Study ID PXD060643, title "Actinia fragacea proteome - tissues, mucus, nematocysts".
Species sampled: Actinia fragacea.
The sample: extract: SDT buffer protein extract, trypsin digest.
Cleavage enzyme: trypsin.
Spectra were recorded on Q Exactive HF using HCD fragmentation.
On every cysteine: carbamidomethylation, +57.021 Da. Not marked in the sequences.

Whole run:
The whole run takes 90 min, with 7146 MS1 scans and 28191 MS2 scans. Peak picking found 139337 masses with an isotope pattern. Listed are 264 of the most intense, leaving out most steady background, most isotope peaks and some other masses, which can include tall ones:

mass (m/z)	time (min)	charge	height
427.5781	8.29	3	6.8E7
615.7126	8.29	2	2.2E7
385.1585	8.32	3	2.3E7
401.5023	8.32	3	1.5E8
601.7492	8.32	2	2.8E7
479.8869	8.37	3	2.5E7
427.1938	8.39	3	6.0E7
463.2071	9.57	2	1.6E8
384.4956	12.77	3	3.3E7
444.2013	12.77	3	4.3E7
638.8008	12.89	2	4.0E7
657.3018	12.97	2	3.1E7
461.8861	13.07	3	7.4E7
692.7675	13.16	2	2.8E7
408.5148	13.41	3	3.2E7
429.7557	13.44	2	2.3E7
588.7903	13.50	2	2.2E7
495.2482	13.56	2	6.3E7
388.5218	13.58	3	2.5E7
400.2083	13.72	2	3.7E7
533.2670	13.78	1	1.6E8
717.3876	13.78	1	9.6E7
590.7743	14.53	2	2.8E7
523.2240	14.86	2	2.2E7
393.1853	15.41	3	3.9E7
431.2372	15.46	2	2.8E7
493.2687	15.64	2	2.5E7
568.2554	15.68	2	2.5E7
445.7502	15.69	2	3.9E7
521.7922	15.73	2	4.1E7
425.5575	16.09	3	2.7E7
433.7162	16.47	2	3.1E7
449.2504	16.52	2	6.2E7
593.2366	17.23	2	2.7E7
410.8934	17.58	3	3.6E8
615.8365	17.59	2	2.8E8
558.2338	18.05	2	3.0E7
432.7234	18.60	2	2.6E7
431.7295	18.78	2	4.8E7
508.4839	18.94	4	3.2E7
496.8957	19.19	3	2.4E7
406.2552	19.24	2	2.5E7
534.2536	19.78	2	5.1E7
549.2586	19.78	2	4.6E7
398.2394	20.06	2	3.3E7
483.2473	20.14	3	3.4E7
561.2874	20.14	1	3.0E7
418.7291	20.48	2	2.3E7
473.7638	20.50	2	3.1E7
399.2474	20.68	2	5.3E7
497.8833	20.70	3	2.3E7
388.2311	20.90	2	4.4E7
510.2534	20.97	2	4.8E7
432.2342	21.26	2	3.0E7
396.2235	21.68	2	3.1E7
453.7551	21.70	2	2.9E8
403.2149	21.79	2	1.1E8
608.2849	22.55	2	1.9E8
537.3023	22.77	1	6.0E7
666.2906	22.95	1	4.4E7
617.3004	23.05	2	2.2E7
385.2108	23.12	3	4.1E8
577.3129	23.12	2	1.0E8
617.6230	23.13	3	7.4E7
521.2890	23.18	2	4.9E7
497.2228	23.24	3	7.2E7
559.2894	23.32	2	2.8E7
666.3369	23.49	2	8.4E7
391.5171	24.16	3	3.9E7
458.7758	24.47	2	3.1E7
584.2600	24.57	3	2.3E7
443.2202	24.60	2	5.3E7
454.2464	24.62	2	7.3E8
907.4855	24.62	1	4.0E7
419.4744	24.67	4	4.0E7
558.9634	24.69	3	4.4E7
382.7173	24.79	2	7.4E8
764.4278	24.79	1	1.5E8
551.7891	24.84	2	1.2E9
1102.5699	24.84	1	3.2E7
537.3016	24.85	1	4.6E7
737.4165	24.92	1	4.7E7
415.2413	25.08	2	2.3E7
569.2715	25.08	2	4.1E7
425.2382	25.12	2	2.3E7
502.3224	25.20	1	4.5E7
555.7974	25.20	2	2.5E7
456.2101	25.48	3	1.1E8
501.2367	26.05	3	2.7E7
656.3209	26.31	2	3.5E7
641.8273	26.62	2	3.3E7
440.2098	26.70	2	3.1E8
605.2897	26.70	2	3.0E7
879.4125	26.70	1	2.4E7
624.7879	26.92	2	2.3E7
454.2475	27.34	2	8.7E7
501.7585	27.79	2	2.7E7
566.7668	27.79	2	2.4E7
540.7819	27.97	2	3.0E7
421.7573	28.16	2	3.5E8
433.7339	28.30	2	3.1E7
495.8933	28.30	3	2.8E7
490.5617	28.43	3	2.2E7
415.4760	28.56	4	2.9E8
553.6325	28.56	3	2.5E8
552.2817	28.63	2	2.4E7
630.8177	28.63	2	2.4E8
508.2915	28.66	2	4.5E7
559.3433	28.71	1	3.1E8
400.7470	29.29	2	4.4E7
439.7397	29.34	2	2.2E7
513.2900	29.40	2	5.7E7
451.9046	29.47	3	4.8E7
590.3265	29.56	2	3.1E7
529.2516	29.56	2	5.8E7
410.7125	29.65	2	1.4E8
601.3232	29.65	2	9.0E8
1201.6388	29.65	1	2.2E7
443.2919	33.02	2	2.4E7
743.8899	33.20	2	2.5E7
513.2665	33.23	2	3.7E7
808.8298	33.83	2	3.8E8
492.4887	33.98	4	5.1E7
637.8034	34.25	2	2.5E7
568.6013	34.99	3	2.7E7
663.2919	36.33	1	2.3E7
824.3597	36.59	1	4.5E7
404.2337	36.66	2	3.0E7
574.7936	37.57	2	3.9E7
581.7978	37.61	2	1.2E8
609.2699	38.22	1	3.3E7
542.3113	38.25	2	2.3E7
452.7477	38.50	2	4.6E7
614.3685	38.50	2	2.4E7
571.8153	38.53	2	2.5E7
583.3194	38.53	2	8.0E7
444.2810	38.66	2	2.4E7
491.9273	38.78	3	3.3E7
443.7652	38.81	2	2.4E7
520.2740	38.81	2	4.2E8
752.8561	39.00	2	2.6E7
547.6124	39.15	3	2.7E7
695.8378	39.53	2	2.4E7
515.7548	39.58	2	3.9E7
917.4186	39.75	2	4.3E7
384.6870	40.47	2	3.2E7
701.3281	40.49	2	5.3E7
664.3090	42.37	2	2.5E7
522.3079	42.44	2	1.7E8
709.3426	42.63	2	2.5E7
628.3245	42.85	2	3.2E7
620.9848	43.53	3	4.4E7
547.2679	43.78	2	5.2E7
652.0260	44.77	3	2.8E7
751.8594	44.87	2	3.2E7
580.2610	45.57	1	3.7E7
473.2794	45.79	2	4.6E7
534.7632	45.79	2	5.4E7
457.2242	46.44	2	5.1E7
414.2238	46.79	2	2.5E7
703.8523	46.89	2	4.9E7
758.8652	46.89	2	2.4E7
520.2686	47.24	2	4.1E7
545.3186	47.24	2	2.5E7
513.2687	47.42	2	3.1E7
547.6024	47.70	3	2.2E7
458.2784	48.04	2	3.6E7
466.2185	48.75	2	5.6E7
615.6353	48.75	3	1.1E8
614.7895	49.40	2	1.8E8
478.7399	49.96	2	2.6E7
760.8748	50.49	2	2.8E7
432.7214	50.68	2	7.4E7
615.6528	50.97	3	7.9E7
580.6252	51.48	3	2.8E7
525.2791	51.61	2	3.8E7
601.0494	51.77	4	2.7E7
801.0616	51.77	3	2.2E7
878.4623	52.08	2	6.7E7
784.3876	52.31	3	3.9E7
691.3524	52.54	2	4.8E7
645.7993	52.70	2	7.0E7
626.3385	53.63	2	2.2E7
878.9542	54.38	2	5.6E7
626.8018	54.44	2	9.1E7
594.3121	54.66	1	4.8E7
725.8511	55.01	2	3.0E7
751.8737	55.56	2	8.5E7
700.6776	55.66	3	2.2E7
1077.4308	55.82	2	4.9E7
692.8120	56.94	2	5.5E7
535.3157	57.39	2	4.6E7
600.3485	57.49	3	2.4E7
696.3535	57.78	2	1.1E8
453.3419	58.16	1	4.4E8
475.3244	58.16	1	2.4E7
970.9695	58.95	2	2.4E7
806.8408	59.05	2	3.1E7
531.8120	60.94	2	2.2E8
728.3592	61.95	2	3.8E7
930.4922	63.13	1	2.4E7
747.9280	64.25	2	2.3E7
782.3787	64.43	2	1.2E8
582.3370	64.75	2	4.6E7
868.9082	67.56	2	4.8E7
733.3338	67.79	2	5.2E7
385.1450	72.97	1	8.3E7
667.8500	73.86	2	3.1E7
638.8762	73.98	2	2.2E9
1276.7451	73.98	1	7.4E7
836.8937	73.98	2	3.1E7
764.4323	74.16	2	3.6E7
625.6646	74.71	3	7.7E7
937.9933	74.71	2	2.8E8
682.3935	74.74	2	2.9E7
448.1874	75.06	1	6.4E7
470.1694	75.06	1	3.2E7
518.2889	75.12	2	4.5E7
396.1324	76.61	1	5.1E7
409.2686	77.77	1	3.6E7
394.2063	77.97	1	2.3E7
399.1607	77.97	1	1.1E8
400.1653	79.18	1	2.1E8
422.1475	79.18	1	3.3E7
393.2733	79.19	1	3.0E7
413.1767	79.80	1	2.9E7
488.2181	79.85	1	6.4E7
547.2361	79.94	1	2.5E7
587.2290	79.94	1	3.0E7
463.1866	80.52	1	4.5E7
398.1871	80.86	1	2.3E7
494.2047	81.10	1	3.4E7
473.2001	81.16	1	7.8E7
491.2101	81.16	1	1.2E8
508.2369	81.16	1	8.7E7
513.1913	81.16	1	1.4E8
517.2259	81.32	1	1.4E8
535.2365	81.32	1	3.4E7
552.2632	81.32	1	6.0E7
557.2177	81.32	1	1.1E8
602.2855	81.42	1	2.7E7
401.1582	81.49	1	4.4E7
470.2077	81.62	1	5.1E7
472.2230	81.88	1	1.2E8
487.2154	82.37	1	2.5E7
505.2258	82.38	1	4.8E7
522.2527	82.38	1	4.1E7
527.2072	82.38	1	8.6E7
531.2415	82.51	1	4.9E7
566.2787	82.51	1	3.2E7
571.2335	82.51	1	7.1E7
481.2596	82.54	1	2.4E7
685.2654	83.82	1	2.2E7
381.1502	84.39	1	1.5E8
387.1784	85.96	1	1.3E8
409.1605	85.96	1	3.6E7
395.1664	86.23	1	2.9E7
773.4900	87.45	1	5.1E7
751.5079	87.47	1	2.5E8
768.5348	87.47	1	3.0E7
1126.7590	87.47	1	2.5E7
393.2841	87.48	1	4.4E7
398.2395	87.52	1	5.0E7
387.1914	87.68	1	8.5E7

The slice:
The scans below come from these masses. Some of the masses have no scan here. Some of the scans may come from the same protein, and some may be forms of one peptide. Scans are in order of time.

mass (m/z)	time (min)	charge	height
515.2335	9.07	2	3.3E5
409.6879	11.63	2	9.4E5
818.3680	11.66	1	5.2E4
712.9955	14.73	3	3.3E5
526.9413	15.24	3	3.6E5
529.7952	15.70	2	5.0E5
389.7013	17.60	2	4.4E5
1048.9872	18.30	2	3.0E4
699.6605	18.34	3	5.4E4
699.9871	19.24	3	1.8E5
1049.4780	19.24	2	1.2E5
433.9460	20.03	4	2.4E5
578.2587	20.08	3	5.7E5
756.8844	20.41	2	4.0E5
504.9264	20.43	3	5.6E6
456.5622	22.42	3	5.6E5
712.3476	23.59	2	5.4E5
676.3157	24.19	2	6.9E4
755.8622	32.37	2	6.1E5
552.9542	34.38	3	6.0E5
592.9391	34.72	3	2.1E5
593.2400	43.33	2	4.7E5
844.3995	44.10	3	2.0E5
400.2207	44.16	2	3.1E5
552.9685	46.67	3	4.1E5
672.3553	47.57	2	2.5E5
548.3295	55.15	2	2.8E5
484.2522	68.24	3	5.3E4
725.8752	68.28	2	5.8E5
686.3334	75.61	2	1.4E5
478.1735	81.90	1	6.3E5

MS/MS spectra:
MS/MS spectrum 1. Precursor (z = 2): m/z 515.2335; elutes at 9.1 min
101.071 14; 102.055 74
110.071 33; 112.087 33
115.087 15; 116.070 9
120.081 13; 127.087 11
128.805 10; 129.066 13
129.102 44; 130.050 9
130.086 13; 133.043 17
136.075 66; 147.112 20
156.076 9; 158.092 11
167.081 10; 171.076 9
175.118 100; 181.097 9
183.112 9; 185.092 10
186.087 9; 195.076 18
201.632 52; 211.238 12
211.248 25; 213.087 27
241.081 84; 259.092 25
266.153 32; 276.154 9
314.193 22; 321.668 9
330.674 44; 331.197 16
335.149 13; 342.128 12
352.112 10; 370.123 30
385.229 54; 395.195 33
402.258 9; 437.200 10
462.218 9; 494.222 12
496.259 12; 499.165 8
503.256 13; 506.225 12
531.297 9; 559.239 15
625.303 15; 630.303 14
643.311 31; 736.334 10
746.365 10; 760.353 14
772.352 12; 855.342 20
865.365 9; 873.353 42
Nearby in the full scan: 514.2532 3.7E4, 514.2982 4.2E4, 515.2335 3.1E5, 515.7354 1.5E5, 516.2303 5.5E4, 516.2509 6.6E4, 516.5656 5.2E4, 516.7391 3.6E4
Fragment assignments: 101.07 Q immonium; 102.06 E immonium; 112.09 R-17 immonium; 158.09 y1-17; 175.12 y1; 213.09 a2; 241.08 b2; 259.09 internal EE; 266.15 y4^2; 314.19 y2-17; 321.67 y5-18^2; 330.67 y5^2; 342.13 a3; 352.11 b3-18; 370.12 b3; 385.23 y3-17; 395.20 y6^2; 402.26 y3; 499.17 b4; 506.23 parent-18^2; 531.30 y4; 643.31 y5-17; 772.35 y6-17; 855.34 b7
Suggested sequence: (pyro)-QEEEEARR, likely
Protein: Src substrate cortactin-like (LOC116293864, A0A6P8HNF6, Actinia tenebrosa), if the peptide is right

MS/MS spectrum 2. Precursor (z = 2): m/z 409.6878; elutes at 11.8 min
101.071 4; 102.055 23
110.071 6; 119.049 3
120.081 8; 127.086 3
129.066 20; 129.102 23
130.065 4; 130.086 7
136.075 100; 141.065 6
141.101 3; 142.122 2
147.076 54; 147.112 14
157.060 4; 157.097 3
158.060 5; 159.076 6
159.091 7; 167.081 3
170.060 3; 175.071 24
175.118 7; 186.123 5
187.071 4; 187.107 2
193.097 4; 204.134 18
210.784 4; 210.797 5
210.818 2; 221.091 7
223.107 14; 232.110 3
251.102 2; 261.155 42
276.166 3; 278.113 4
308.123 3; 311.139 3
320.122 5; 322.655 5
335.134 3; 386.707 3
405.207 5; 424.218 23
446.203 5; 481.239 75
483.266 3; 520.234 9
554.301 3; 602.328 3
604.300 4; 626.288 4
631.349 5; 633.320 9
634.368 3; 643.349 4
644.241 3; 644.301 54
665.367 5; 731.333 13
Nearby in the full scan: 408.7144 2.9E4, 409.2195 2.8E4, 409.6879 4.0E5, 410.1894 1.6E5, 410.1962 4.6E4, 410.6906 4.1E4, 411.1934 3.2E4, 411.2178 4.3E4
Fragment assignments: 129.10 y1-18; 130.09 y1-17; 136.08 Y immonium; 147.08 a2; 147.11 y1; 157.06 b2-18; 175.07 b2; 186.12 y2-18; 187.11 y2-17; 193.10 internal YG-28; 204.13 y2; 221.09 internal YG; 223.11 internal SY-28; 251.10 internal SY; 261.16 y3; 278.11 internal GYG; 308.12 internal SYG; 320.12 b3-18; 322.66 y6^2; 335.13 internal GYGG; 424.22 y4; 481.24 y5; 644.30 y6; 731.33 y7
Suggested sequence: SSYGYGGK, confident
Protein: Src substrate cortactin-like (LOC116293864, A0A6P8HNF6, Actinia tenebrosa)

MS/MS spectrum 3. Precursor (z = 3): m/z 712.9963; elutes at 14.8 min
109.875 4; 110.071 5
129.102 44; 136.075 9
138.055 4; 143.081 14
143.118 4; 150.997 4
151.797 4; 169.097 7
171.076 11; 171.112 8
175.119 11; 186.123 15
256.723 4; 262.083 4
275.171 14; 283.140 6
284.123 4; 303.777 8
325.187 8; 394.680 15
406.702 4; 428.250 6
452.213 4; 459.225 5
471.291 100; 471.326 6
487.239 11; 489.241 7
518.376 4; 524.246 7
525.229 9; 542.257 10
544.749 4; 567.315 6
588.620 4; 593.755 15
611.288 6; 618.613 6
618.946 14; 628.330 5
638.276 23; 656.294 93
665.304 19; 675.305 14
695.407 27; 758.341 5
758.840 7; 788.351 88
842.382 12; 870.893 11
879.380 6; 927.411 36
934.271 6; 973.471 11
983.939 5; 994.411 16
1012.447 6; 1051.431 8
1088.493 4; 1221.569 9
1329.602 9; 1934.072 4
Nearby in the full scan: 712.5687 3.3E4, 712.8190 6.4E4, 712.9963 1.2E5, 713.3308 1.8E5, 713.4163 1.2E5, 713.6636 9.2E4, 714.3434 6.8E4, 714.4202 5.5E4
Fragment assignments: 143.08 internal GP(ox)-28; 143.12 a2; 169.10 internal PA; 171.08 internal GP(ox); 171.11 b2; 175.12 y1; 186.12 internal GK; 283.14 internal GPAG; 284.12 internal GP(ox)P(ox); 394.68 y7^2; 452.21 internal P(ox)P(ox)GPA; 487.24 y9^2; 489.24 y4; 525.23 internal P(ox)GPAGE; 542.26 internal P(ox)GADGK; 544.75 y10^2; 618.61 y19^3; 656.29 y13-18^2; 665.30 y13^2; 675.31 y6; 758.34 y15^2; 758.84 y15^2 iso1; 788.35 y7; 842.38 y17^2; 870.89 y18^2; 927.41 y19^2; 973.47 y9; 983.94 y20^2; 1012.45 y21^2; 1088.49 y10; 1329.60 y13
Suggested sequence: LGP(ox)P(ox)GPAGEP(ox)GADGKP(ox)GEQGER, likely
Protein: Collagen alpha-1(I) chain-like (LOC116295430, A0A6P8HUN6, Actinia tenebrosa), if the peptide is right

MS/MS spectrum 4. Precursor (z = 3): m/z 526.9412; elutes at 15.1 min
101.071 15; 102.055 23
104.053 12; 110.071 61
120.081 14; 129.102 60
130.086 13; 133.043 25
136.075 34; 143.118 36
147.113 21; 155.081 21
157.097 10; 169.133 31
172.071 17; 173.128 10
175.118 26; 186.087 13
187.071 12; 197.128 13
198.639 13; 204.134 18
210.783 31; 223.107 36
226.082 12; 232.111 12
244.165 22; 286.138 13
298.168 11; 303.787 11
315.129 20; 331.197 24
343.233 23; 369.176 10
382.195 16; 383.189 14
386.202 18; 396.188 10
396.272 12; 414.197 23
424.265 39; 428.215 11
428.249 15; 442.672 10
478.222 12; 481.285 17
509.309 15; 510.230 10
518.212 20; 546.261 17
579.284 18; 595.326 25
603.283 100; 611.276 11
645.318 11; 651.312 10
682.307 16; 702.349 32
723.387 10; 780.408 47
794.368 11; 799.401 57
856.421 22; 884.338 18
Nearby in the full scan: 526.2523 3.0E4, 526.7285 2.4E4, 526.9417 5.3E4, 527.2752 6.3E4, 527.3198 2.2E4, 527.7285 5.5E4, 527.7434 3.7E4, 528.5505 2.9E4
Fragment assignments: 101.07 Q immonium; 102.06 E immonium; 175.12 y1; 298.17 b6^2; 382.20 b8-17^2; 396.27 a4; 424.27 b4; 481.29 b5; 546.26 y5; 595.33 b6; 603.28 y6; 702.35 y7; 723.39 b7; 780.41 b8; 799.40 y8; 856.42 y9
Suggested sequence: RGPIGNQGPVGANGER, confident
Protein: Collagen alpha-1(I) chain-like (LOC116295430, A0A6P8HUN6, Actinia tenebrosa)

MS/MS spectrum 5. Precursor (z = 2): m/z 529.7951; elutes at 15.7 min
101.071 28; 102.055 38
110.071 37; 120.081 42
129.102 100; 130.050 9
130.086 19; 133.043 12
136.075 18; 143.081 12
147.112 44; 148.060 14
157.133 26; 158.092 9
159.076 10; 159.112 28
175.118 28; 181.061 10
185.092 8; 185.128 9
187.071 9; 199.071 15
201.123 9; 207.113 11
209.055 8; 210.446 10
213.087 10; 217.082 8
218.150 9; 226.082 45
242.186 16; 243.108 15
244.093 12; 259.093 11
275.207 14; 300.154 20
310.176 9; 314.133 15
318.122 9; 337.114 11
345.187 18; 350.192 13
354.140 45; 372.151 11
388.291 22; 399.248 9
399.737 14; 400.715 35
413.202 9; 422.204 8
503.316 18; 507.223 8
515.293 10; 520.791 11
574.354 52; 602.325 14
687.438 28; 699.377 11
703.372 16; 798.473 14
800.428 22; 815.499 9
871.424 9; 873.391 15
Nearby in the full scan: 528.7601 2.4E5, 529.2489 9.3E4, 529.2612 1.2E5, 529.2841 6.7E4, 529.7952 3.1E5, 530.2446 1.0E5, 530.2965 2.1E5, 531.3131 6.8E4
Fragment assignments: 101.07 Q immonium; 102.06 a1; 129.10 y1-18; 130.09 y1-17; 147.11 y1; 226.08 b2-18; 244.09 b2; 275.21 y2; 300.15 internal LAD; 354.14 b3-18; 372.15 b3; 388.29 y3; 399.25 y7-18^2; 399.74 y7-17^2; 503.32 y4; 520.79 parent-18^2; 574.35 y5; 687.44 y6; 798.47 y7-17; 815.50 y7
Suggested sequence: ENQLADLKK, confident
Protein: Tumor protein D54-like isoform X2 (LOC116290092, A0A6P8HK14, Actinia tenebrosa)

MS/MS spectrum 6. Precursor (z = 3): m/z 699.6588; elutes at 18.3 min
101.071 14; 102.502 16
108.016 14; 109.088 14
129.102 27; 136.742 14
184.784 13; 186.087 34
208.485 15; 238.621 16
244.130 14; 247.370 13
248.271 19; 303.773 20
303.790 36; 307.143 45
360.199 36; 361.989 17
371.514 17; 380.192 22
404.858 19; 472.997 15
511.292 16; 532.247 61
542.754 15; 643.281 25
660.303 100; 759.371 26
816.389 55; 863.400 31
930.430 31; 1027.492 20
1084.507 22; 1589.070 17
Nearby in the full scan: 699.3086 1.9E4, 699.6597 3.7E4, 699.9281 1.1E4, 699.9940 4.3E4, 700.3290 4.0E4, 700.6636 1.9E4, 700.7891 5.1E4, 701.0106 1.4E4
Fragment assignments: 101.07 Q immonium; 186.09 b2; 360.20 y3; 380.19 y7^2; 532.25 y5; 542.75 y11^2; 643.28 y6-17; 660.30 y6; 759.37 y7; 816.39 y8; 930.43 y9; 1027.49 y10; 1084.51 y11
Suggested sequence: GQTGSQGPAGATGPNGVQGDQGR, probable
Protein: Collagen alpha-1(I) chain-like (LOC116295430, A0A6P8HUN6, Actinia tenebrosa)

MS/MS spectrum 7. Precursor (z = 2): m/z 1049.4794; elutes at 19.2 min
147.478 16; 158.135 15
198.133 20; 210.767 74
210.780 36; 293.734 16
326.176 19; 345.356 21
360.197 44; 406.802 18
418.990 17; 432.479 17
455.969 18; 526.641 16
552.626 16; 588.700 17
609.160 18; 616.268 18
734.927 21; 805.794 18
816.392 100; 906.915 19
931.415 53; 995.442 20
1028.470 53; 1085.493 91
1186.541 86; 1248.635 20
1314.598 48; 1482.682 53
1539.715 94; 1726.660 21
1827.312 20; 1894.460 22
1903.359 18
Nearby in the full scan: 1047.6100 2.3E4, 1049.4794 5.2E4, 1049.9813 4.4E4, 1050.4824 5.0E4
Against scan 6, this peptide measures about 0.99 Da heavier. Shared peaks include that scan's y3 and y8. Shifted by that mass: scan 6's y9 to 931.42, y10 to 1028.47, y11 to 1085.49.
Fragment assignments: 360.20 y3; 616.27 b7; 816.39 y8; 931.42 y9; 995.44 b12-18; 1028.47 y10; 1085.49 y11; 1186.54 y12; 1314.60 y14; 1482.68 y16; 1539.72 y17
Suggested sequence: GQTGSQGPAGATGPN(deam)GVQGDQGR, probable
Protein: Collagen alpha-1(I) chain-like (LOC116295430, A0A6P8HUN6, Actinia tenebrosa)

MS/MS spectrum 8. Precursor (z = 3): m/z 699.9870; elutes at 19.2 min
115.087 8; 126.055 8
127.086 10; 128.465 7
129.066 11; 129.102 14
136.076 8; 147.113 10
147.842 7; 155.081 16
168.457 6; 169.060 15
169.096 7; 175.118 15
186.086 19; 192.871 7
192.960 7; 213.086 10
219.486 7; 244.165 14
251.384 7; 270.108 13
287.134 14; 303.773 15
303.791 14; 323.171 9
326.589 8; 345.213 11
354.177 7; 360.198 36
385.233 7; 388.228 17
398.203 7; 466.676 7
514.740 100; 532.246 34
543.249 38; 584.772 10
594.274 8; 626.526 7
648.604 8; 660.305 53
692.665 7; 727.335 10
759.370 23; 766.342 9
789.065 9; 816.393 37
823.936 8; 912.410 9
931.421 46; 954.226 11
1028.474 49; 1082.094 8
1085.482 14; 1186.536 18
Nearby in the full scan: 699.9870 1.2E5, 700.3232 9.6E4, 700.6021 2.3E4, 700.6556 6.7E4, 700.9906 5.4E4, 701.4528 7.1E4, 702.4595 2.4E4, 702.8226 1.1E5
The same neutral mass as scan 7, in a different charge state and at about the same time. Recurring here: scan 7's y3, y8, y9, y10, y11 and y12.
Fragment assignments: 127.09 internal GP-28; 129.07 internal AG; 155.08 internal GP; 169.06 b2-17; 169.10 internal PA; 175.12 y1; 186.09 b2; 213.09 internal PN(deam); 270.11 b3-17; 287.13 b3; 354.18 internal QGPA; 360.20 y3; 398.20 internal PAGAT; 514.74 y10^2; 532.25 y5; 543.25 y11^2; 584.77 y12-18^2; 660.31 y6; 759.37 y7; 766.34 b9-18; 816.39 y8; 912.41 b11; 931.42 y9; 1028.47 y10; 1085.48 y11; 1186.54 y12
Suggested sequence: GQTGSQGPAGATGPN(deam)GVQGDQGR, confident
Protein: Collagen alpha-1(I) chain-like (LOC116295430, A0A6P8HUN6, Actinia tenebrosa)

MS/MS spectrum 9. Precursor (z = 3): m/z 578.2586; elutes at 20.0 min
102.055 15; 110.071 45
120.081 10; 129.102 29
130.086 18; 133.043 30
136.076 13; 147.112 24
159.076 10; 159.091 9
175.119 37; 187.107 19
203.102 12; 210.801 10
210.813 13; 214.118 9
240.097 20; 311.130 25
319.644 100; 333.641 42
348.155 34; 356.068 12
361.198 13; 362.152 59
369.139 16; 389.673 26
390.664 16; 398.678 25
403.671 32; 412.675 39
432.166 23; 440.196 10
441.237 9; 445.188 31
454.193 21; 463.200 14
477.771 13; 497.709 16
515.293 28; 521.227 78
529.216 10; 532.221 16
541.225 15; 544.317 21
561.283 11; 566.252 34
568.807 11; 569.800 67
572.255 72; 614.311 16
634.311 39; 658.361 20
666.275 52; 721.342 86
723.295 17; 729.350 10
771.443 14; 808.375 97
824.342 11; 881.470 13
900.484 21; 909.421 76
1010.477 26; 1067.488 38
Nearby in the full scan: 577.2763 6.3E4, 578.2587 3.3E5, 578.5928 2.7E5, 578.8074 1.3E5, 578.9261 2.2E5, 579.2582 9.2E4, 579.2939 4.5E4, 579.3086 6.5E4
Fragment assignments: 110.07 H immonium; 133.04 a1; 159.08 internal GT; 159.09 W immonium; 175.12 y1; 203.10 internal TT; 333.64 b5^2; 361.20 y2; 362.15 b6^2; 403.67 b7-18^2; 412.68 b7^2; 432.17 b3; 454.19 b8-18^2; 463.20 b8^2; 497.71 b9-18^2; 521.23 y3; 529.22 b4; 541.23 b10-18^2; 572.26 parent-18^3; 634.31 y4; 666.28 b5; 721.34 y5; 723.30 b6; 729.35 y12^2; 808.38 y6; 824.34 b7; 909.42 y7; 1010.48 y8; 1067.49 y9
Suggested sequence: CDRPHGTTSSICWR, confident
Protein: lysozyme (LOC116290951, A0A6P8HMR8, Actinia tenebrosa)

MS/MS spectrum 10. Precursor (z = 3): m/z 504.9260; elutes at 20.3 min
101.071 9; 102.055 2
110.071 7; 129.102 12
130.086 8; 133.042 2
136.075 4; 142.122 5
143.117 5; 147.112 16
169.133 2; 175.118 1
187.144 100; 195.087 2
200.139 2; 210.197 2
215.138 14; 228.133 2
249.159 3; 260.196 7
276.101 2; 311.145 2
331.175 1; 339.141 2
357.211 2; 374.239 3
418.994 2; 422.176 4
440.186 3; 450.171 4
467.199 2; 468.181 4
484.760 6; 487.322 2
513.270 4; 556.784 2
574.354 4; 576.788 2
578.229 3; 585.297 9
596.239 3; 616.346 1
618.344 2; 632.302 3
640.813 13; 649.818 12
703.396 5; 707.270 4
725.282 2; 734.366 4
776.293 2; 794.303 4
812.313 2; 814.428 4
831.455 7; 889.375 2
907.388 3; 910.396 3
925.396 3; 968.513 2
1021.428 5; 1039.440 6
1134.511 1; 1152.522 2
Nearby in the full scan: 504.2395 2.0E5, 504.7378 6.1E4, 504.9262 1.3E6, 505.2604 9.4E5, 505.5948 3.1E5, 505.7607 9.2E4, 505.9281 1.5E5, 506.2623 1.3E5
Fragment assignments: 101.07 Q immonium; 102.06 E immonium; 110.07 H immonium; 129.10 y1-18; 130.09 y1-17; 147.11 y1; 187.14 a2; 195.09 internal GH; 200.14 internal LN-28; 215.14 b2; 228.13 internal LN; 260.20 y2; 339.14 internal GSGH; 357.21 y3-17; 374.24 y3; 484.76 y8^2; 487.32 y4; 513.27 y9^2; 556.78 y10^2; 574.35 y5; 576.79 y11-17^2; 585.30 y11^2; 640.81 y12-18^2; 649.82 y12^2; 703.40 y6; 814.43 y7-17; 831.46 y7; 968.51 y8
Suggested sequence: TIEGSGHQESLNIK, confident
Protein: Src substrate cortactin-like (LOC116293864, A0A6P8HNF6, Actinia tenebrosa)

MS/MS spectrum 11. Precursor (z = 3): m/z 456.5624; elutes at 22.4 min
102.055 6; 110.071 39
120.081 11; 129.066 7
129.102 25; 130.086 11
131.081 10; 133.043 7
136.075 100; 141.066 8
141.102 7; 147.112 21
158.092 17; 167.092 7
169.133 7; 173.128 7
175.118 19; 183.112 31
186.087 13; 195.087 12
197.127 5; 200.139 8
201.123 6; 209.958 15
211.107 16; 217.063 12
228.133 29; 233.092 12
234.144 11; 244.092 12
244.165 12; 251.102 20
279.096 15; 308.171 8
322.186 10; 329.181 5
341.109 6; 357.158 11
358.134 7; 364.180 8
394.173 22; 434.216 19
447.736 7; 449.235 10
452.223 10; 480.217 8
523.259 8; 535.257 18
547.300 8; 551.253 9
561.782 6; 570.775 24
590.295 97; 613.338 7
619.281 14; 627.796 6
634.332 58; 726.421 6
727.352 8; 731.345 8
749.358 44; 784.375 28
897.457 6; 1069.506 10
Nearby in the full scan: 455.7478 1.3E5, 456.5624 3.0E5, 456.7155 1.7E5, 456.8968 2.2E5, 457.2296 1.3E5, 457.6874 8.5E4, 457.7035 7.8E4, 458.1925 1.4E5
Fragment assignments: 110.07 H immonium; 129.10 y1-18; 130.09 y1-17; 133.04 C(cam) immonium; 147.11 y1; 200.14 a2; 211.11 b2-17; 228.13 b2; 234.14 y2; 244.09 internal AGD; 308.17 internal IGH; 357.16 internal PVC; 358.13 internal NAGD; 364.18 y6^2; 394.17 y3; 449.24 y8^2; 535.26 y10^2; 570.78 y11^2; 590.30 y5; 619.28 y12-17^2; 627.80 y12^2; 727.35 y6; 784.38 y7; 897.46 y8; 1069.51 y10
Suggested sequence: LNAGDIGHPVCSK, confident
Protein: Uncharacterized protein LOC116308701 (LOC116308701, A0A6P8J5P9, Actinia tenebrosa)

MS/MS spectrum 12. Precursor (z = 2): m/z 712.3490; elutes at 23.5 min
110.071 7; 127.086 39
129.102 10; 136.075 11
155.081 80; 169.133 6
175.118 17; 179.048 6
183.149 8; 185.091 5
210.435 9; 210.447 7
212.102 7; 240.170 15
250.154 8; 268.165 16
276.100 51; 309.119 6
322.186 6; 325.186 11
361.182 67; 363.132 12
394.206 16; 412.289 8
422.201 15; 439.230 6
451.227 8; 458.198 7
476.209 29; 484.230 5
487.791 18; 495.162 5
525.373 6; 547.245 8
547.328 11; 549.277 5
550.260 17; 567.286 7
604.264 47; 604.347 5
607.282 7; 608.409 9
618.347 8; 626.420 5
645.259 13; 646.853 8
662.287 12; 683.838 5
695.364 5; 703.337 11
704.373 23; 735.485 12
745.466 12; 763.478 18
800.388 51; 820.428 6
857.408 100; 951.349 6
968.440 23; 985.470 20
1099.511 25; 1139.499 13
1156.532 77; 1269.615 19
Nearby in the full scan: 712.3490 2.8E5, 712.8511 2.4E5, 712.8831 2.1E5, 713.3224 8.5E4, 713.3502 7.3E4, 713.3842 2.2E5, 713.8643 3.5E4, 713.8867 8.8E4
Fragment assignments: 127.09 a2; 155.08 b2; 175.12 y1; 240.17 a3; 250.15 b3-18; 268.17 b3; 325.19 b4; 361.18 y3; 422.20 b5-17; 439.23 b5; 458.20 y4-18; 476.21 y4; 484.23 y10-18^2; 547.25 y5; 549.28 b6-18; 550.26 y11^2; 567.29 b6; 604.26 y6; 607.28 b7-17; 683.84 y14^2; 703.34 y7; 800.39 y8; 820.43 b9; 857.41 y9; 968.44 y10-17; 985.47 y10; 1099.51 y11; 1139.50 y12-17; 1156.53 y12; 1269.62 y13
Suggested sequence: GPIGNQGPVGAN(deam)GER, confident
Protein: Collagen alpha-1(I) chain-like (LOC116295430, A0A6P8HUN6, Actinia tenebrosa)

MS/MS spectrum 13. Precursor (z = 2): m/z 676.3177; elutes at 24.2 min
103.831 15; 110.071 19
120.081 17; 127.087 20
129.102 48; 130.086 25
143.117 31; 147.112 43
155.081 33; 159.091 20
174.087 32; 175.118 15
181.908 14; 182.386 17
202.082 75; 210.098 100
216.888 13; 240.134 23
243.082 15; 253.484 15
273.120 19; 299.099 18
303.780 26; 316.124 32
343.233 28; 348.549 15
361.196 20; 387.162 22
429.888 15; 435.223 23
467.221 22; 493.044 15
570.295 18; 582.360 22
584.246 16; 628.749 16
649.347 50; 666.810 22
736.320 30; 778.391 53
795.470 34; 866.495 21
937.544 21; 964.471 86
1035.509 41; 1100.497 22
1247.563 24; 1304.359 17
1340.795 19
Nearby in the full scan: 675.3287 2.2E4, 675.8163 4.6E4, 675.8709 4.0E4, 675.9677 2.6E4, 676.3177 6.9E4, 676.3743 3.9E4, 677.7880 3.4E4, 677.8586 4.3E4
Fragment assignments: 129.10 y1-18; 130.09 y1-17; 147.11 y1; 159.09 W immonium; 174.09 a2; 202.08 b2; 273.12 internal SNA; 299.10 b3-17; 316.12 b3; 387.16 b4; 649.35 y6; 666.81 parent-18^2; 778.39 y7; 964.47 y8; 1035.51 y9
Suggested sequence: NSNAWESSQSIK as its M+1 isotope, confident
Protein: Collagen alpha-1(I) chain-like (LOC116295430, A0A6P8HUN6, Actinia tenebrosa)

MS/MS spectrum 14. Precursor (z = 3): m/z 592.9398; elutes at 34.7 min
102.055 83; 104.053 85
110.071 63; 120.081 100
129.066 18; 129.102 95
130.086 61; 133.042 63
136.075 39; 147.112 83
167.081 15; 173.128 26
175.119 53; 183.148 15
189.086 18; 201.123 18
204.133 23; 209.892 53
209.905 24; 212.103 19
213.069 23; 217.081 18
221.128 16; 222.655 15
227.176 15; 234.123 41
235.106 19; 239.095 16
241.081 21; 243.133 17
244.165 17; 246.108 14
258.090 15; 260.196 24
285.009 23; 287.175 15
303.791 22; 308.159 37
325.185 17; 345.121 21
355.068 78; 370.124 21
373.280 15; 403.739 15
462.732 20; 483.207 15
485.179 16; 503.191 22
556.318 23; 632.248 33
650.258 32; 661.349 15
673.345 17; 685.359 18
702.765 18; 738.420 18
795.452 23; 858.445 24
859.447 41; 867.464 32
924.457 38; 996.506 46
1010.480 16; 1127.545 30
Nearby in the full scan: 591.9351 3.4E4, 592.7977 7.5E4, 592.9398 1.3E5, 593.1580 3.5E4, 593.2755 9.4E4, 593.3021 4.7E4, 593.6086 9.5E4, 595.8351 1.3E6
Fragment assignments: 102.06 E immonium; 104.05 M immonium; 110.07 H immonium; 120.08 F immonium; 129.10 y1-18; 130.09 y1-17; 133.04 a1; 147.11 y1; 246.11 internal SGT; 258.09 b2; 260.20 y2; 345.12 b3; 373.28 y3; 485.18 b5-18; 503.19 b5; 632.25 b6-18; 650.26 b6; 702.77 b12^2; 738.42 y6; 867.46 y7; 996.51 y8; 1127.55 y9
Suggested sequence: CPSGTFMEQ(deam)NNHLIK, likely; CPSGTFMEQN(deam)NHLIK, unlikely; CPSGTFMEQNN(deam)HLIK, unlikely
The doubt is over which residue is modified.
Protein: Uncharacterized protein LOC116308701 (LOC116308701, A0A6P8J5P9, Actinia tenebrosa)

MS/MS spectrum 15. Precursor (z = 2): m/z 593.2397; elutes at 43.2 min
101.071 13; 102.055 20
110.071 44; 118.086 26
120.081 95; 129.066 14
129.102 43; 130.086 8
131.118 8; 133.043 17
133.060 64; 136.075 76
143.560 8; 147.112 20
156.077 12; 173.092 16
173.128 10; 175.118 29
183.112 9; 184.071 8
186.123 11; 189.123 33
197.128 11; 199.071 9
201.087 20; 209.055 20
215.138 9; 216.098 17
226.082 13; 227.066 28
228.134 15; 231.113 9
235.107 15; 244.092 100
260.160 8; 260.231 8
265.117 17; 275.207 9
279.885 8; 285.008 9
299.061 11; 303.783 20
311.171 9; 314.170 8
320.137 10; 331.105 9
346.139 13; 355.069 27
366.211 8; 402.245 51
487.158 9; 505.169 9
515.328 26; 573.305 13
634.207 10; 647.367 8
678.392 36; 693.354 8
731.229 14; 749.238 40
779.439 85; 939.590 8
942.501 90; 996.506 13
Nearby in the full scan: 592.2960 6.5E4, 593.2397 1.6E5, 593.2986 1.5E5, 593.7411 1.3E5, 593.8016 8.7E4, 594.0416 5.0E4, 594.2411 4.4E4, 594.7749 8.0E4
Fragment assignments: -
Suggested sequence: no confident match

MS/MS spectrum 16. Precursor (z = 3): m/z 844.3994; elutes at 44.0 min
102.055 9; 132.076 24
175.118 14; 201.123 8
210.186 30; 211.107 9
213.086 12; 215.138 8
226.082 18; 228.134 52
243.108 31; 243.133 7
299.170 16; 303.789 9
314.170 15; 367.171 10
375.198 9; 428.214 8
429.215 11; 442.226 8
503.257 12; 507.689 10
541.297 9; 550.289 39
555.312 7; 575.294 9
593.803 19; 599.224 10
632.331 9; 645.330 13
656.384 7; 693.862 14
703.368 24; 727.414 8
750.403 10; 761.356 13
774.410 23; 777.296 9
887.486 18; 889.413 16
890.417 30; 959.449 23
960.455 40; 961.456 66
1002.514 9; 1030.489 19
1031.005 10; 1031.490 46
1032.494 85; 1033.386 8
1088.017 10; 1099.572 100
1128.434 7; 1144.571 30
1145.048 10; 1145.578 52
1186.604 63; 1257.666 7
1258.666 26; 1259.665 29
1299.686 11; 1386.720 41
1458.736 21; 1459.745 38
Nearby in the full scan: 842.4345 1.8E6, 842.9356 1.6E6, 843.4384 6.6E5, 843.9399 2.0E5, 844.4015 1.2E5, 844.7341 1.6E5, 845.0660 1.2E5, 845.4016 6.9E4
Fragment assignments: 102.06 E immonium; 175.12 y1; 226.08 b2-17; 243.11 b2; 550.29 y10^2; 593.80 y11^2; 632.33 y5; 693.86 y13^2; 703.37 y6; 750.40 y14^2; 774.41 y7; 887.49 y8; 1002.51 y9; 1088.02 y20^2; 1099.57 y10; 1128.43 b10-17; 1145.05 y21^2; 1186.60 y11; 1299.69 y12; 1386.72 y13
Suggested sequence: NQNDSDQTEISLSPDLAAEEAKR, confident
Protein: Tumor protein D54-like isoform X2 (LOC116290092, A0A6P8HK14, Actinia tenebrosa)

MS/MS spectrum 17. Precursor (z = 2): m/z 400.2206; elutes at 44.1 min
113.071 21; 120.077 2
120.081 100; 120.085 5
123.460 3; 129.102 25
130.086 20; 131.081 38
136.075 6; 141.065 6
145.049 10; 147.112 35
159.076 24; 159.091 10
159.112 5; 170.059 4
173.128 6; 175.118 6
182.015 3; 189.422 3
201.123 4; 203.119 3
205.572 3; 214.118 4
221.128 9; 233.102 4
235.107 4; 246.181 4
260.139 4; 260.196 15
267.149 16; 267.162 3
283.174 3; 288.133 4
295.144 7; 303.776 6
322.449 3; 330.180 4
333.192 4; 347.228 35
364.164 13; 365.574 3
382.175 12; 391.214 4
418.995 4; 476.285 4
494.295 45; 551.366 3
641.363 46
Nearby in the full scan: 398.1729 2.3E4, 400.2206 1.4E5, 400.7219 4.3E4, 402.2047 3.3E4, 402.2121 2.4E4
Fragment assignments: 120.08 F immonium; 129.10 y1-18; 130.09 y1-17; 131.08 a2; 141.07 b2-18; 147.11 y1; 159.08 b2; 173.13 internal SL-28; 201.12 internal SL; 235.11 internal FS; 260.20 y2; 267.15 internal FF-28; 288.13 b3-18; 295.14 internal FF; 347.23 y3; 364.16 internal FFS-18; 382.18 internal FFS; 391.21 parent-18^2; 476.29 y4-18; 494.30 y4; 641.36 y5
Suggested sequence: GTFFSLK, confident
Protein: Uncharacterized protein LOC116308701 (LOC116308701, A0A6P8J5P9, Actinia tenebrosa)

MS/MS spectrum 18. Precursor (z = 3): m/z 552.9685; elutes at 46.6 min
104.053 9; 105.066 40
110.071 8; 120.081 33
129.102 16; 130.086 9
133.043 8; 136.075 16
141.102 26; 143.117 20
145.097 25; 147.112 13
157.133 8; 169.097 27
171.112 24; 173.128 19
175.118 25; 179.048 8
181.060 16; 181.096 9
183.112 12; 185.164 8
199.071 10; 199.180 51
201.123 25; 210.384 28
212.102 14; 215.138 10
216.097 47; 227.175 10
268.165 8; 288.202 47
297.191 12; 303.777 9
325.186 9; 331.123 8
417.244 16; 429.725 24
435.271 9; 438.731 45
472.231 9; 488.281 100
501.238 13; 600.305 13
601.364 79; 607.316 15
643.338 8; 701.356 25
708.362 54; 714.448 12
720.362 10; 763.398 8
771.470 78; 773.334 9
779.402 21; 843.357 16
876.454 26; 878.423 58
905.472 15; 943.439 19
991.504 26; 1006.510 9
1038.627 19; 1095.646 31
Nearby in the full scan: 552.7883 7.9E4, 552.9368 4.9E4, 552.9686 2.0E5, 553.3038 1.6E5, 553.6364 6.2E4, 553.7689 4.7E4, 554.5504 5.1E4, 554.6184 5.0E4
Fragment assignments: -
Suggested sequence: no peptide assigned

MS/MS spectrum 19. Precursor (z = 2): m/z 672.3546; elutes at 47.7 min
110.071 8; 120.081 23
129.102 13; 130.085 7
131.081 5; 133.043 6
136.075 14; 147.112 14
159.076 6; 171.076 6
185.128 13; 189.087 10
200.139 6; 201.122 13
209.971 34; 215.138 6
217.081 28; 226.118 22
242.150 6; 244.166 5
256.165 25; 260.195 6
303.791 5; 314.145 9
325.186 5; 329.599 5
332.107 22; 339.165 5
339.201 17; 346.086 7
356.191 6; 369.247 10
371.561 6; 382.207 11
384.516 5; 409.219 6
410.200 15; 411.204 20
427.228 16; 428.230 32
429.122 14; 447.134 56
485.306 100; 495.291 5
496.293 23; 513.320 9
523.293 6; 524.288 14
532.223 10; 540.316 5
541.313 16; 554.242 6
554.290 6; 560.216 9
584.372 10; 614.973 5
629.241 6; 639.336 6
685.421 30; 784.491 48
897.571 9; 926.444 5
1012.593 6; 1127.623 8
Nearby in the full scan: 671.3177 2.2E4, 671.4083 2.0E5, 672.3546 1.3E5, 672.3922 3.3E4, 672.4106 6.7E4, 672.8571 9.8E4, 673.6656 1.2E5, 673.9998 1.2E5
Fragment assignments: 129.10 y1-18; 130.09 y1-17; 147.11 y1; 189.09 a2; 201.12 internal VT; 217.08 b2; 226.12 internal PQ; 242.15 internal QI; 260.20 y2; 325.19 internal VPQ; 332.11 b3; 339.20 internal PQI; 346.09 internal DDD; 429.12 b4-18; 447.13 b4; 485.31 y4; 532.22 a5; 560.22 b5; 584.37 y5; 685.42 y6; 784.49 y7; 897.57 y8; 1012.59 y9; 1127.62 y10
Suggested sequence: TDDDIVTVPQIK, confident
Protein: Ectonucleoside triphosphate diphosphohydrolase 1-like (LOC116307079, A0A6P8IZV8, Actinia tenebrosa)

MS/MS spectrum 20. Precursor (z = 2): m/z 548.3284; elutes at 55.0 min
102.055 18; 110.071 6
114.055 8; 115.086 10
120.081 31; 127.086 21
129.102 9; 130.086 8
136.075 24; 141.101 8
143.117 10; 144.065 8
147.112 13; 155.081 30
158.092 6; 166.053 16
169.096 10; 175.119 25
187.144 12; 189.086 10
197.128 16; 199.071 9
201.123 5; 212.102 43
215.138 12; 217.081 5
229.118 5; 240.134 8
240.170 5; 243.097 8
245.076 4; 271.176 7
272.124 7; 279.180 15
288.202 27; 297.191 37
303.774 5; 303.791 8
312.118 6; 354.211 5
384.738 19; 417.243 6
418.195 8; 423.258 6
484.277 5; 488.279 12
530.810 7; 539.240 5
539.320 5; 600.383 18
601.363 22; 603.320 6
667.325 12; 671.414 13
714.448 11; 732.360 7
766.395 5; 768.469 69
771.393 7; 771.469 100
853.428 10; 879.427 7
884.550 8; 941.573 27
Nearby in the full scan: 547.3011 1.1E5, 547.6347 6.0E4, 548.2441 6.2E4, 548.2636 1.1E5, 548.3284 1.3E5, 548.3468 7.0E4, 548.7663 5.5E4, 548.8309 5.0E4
Fragment assignments: 102.06 E immonium; 127.09 a2; 155.08 b2; 158.09 y1-17; 175.12 y1; 212.10 b3; 271.18 y2-17; 288.20 y2; 417.24 y3; 488.28 y4; 539.32 parent-18^2; 601.36 y5; 714.45 y6; 771.47 y7; 884.55 y8; 941.57 y9
Suggested sequence: GPGIGLIAEIR, confident
Protein: Collagen alpha-1(I) chain-like (LOC116295430, A0A6P8HUN6, Actinia tenebrosa)

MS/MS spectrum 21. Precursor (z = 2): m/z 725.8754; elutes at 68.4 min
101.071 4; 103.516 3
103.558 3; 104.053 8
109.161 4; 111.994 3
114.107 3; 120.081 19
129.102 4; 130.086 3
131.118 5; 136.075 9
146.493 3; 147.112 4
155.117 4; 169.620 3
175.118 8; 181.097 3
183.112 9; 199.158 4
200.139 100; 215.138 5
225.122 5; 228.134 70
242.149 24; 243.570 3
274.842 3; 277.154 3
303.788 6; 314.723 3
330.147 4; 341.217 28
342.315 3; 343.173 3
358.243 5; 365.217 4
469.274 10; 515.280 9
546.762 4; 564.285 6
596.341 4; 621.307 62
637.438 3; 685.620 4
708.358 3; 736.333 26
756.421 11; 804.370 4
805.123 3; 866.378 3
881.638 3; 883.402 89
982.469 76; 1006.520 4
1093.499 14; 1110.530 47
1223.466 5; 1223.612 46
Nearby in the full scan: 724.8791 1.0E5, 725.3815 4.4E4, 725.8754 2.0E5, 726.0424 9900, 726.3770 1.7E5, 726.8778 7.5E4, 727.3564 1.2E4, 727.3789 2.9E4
Fragment assignments: 101.07 Q immonium; 120.08 F immonium; 175.12 y1; 200.14 a2; 228.13 b2; 242.15 internal LQ; 341.22 b3; 343.17 y3-17; 469.27 b4; 546.76 y10-18^2; 564.29 y5; 621.31 y6; 736.33 y7; 866.38 y8-17; 883.40 y8; 982.47 y9; 1093.50 y10-17; 1110.53 y10; 1223.61 y11
Suggested sequence: NILQVFDGGFNAR, confident
Protein: Uncharacterized protein LOC116308701 (LOC116308701, A0A6P8J5P9, Actinia tenebrosa)

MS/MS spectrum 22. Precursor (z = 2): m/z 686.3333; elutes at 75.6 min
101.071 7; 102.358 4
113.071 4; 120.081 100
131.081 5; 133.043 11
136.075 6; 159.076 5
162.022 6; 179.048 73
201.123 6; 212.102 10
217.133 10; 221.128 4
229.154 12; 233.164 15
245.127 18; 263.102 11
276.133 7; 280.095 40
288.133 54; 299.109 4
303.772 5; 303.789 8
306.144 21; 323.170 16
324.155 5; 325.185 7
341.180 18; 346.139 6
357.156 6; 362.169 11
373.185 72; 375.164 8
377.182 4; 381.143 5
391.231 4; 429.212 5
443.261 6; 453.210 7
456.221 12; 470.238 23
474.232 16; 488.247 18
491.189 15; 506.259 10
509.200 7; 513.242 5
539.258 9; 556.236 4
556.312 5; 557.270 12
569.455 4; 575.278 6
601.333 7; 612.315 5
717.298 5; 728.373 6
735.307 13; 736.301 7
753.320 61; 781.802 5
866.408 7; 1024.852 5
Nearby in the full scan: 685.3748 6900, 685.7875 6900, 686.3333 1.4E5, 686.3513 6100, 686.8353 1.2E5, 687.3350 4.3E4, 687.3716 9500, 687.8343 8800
Fragment assignments: 101.07 Q immonium; 120.08 F immonium; 131.08 a2; 133.04 C(cam) immonium; 159.08 b2; 179.05 y1; 201.12 internal IS; 217.13 internal PF-28; 245.13 internal PF; 276.13 internal FQ; 280.10 y2; 288.13 b3-18; 306.14 b3; 373.19 internal PFQ; 377.18 internal FQT; 381.14 y3; 474.23 internal PFQT; 488.25 b5-18; 491.19 y4-18; 506.26 b5; 509.20 y4; 575.28 internal PFQTT; 601.33 b6-18; 735.31 y6-18; 736.30 y6-17; 753.32 y6; 866.41 y7
Suggested sequence: GTFISLPFQTTC, confident
Protein: Uncharacterized protein LOC116308701 (LOC116308701, A0A6P8J5P9, Actinia tenebrosa)

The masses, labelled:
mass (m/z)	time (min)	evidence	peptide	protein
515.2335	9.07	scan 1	(pyro)-QEEEEARR (uncertain)	Src substrate cortactin-like (A0A6P8HNF6), if the peptide is right
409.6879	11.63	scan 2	SSYGYGGK	Src substrate cortactin-like (A0A6P8HNF6)
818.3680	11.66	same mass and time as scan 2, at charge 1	SSYGYGGK	Src substrate cortactin-like (A0A6P8HNF6)
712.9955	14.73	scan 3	LGP(ox)P(ox)GPAGEP(ox)GADGKP(ox)GEQGER (uncertain)	Collagen alpha-1(I) chain-like (A0A6P8HUN6), if the peptide is right
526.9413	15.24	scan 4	RGPIGNQGPVGANGER	Collagen alpha-1(I) chain-like (A0A6P8HUN6)
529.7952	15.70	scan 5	ENQLADLKK	Tumor protein D54-like isoform X2 (A0A6P8HK14)
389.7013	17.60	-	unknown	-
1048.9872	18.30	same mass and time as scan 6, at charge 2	GQTGSQGPAGATGPNGVQGDQGR	Collagen alpha-1(I) chain-like (A0A6P8HUN6)
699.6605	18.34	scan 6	GQTGSQGPAGATGPNGVQGDQGR	Collagen alpha-1(I) chain-like (A0A6P8HUN6)
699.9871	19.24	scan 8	GQTGSQGPAGATGPN(deam)GVQGDQGR	Collagen alpha-1(I) chain-like (A0A6P8HUN6)
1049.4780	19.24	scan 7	GQTGSQGPAGATGPN(deam)GVQGDQGR	Collagen alpha-1(I) chain-like (A0A6P8HUN6)
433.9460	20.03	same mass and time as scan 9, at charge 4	CDRPHGTTSSICWR	lysozyme (A0A6P8HMR8)
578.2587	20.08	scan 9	CDRPHGTTSSICWR	lysozyme (A0A6P8HMR8)
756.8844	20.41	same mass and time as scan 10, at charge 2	TIEGSGHQESLNIK	Src substrate cortactin-like (A0A6P8HNF6)
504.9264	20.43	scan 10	TIEGSGHQESLNIK	Src substrate cortactin-like (A0A6P8HNF6)
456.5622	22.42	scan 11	LNAGDIGHPVCSK	Uncharacterized protein LOC116308701 (A0A6P8J5P9)
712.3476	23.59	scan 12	GPIGNQGPVGAN(deam)GER	Collagen alpha-1(I) chain-like (A0A6P8HUN6)
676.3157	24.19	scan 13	NSNAWESSQSIK as its M+1 isotope	Collagen alpha-1(I) chain-like (A0A6P8HUN6)
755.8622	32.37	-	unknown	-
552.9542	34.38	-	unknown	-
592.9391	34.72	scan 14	CPSGTFMEQ(deam)NNHLIK (site uncertain)	Uncharacterized protein LOC116308701 (A0A6P8J5P9)
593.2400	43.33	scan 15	unknown	-
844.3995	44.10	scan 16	NQNDSDQTEISLSPDLAAEEAKR	Tumor protein D54-like isoform X2 (A0A6P8HK14)
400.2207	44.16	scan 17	GTFFSLK	Uncharacterized protein LOC116308701 (A0A6P8J5P9)
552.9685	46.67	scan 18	unknown	-
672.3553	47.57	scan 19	TDDDIVTVPQIK	Ectonucleoside triphosphate diphosphohydrolase 1-like (A0A6P8IZV8)
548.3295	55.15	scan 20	GPGIGLIAEIR	Collagen alpha-1(I) chain-like (A0A6P8HUN6)
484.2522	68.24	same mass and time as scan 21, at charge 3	NILQVFDGGFNAR	Uncharacterized protein LOC116308701 (A0A6P8J5P9)
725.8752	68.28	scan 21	NILQVFDGGFNAR	Uncharacterized protein LOC116308701 (A0A6P8J5P9)
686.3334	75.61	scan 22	GTFISLPFQTTC	Uncharacterized protein LOC116308701 (A0A6P8J5P9)
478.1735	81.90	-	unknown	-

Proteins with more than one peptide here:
- Scans 2 and 10: 2 peptides of Src substrate cortactin-like (LOC116293864, A0A6P8HNF6, Actinia tenebrosa). These scans cover residues 43-56 and 80-87 of its 534 residues. Scan 1 may belong here too.
- Scans 4, 6, 7, 8, 12, 13 and 20: 5 peptides of Collagen alpha-1(I) chain-like (LOC116295430, A0A6P8HUN6, Actinia tenebrosa). These scans cover residues 166-176, 327-349, 1082-1097 and 1371-1382 of its 1457 residues. Scan 3 may belong here too.
- Scans 5 and 16: 2 peptides of Tumor protein D54-like isoform X2 (LOC116290092, A0A6P8HK14, Actinia tenebrosa). These scans cover residues 19-41 and 66-74 of its 209 residues.
- Scans 11, 14, 17, 21 and 22: 5 peptides of Uncharacterized protein LOC116308701 (LOC116308701, A0A6P8J5P9, Actinia tenebrosa). These scans cover residues 83-95, 135-146, 348-360, 467-473 and 702-716 of its 1300 residues.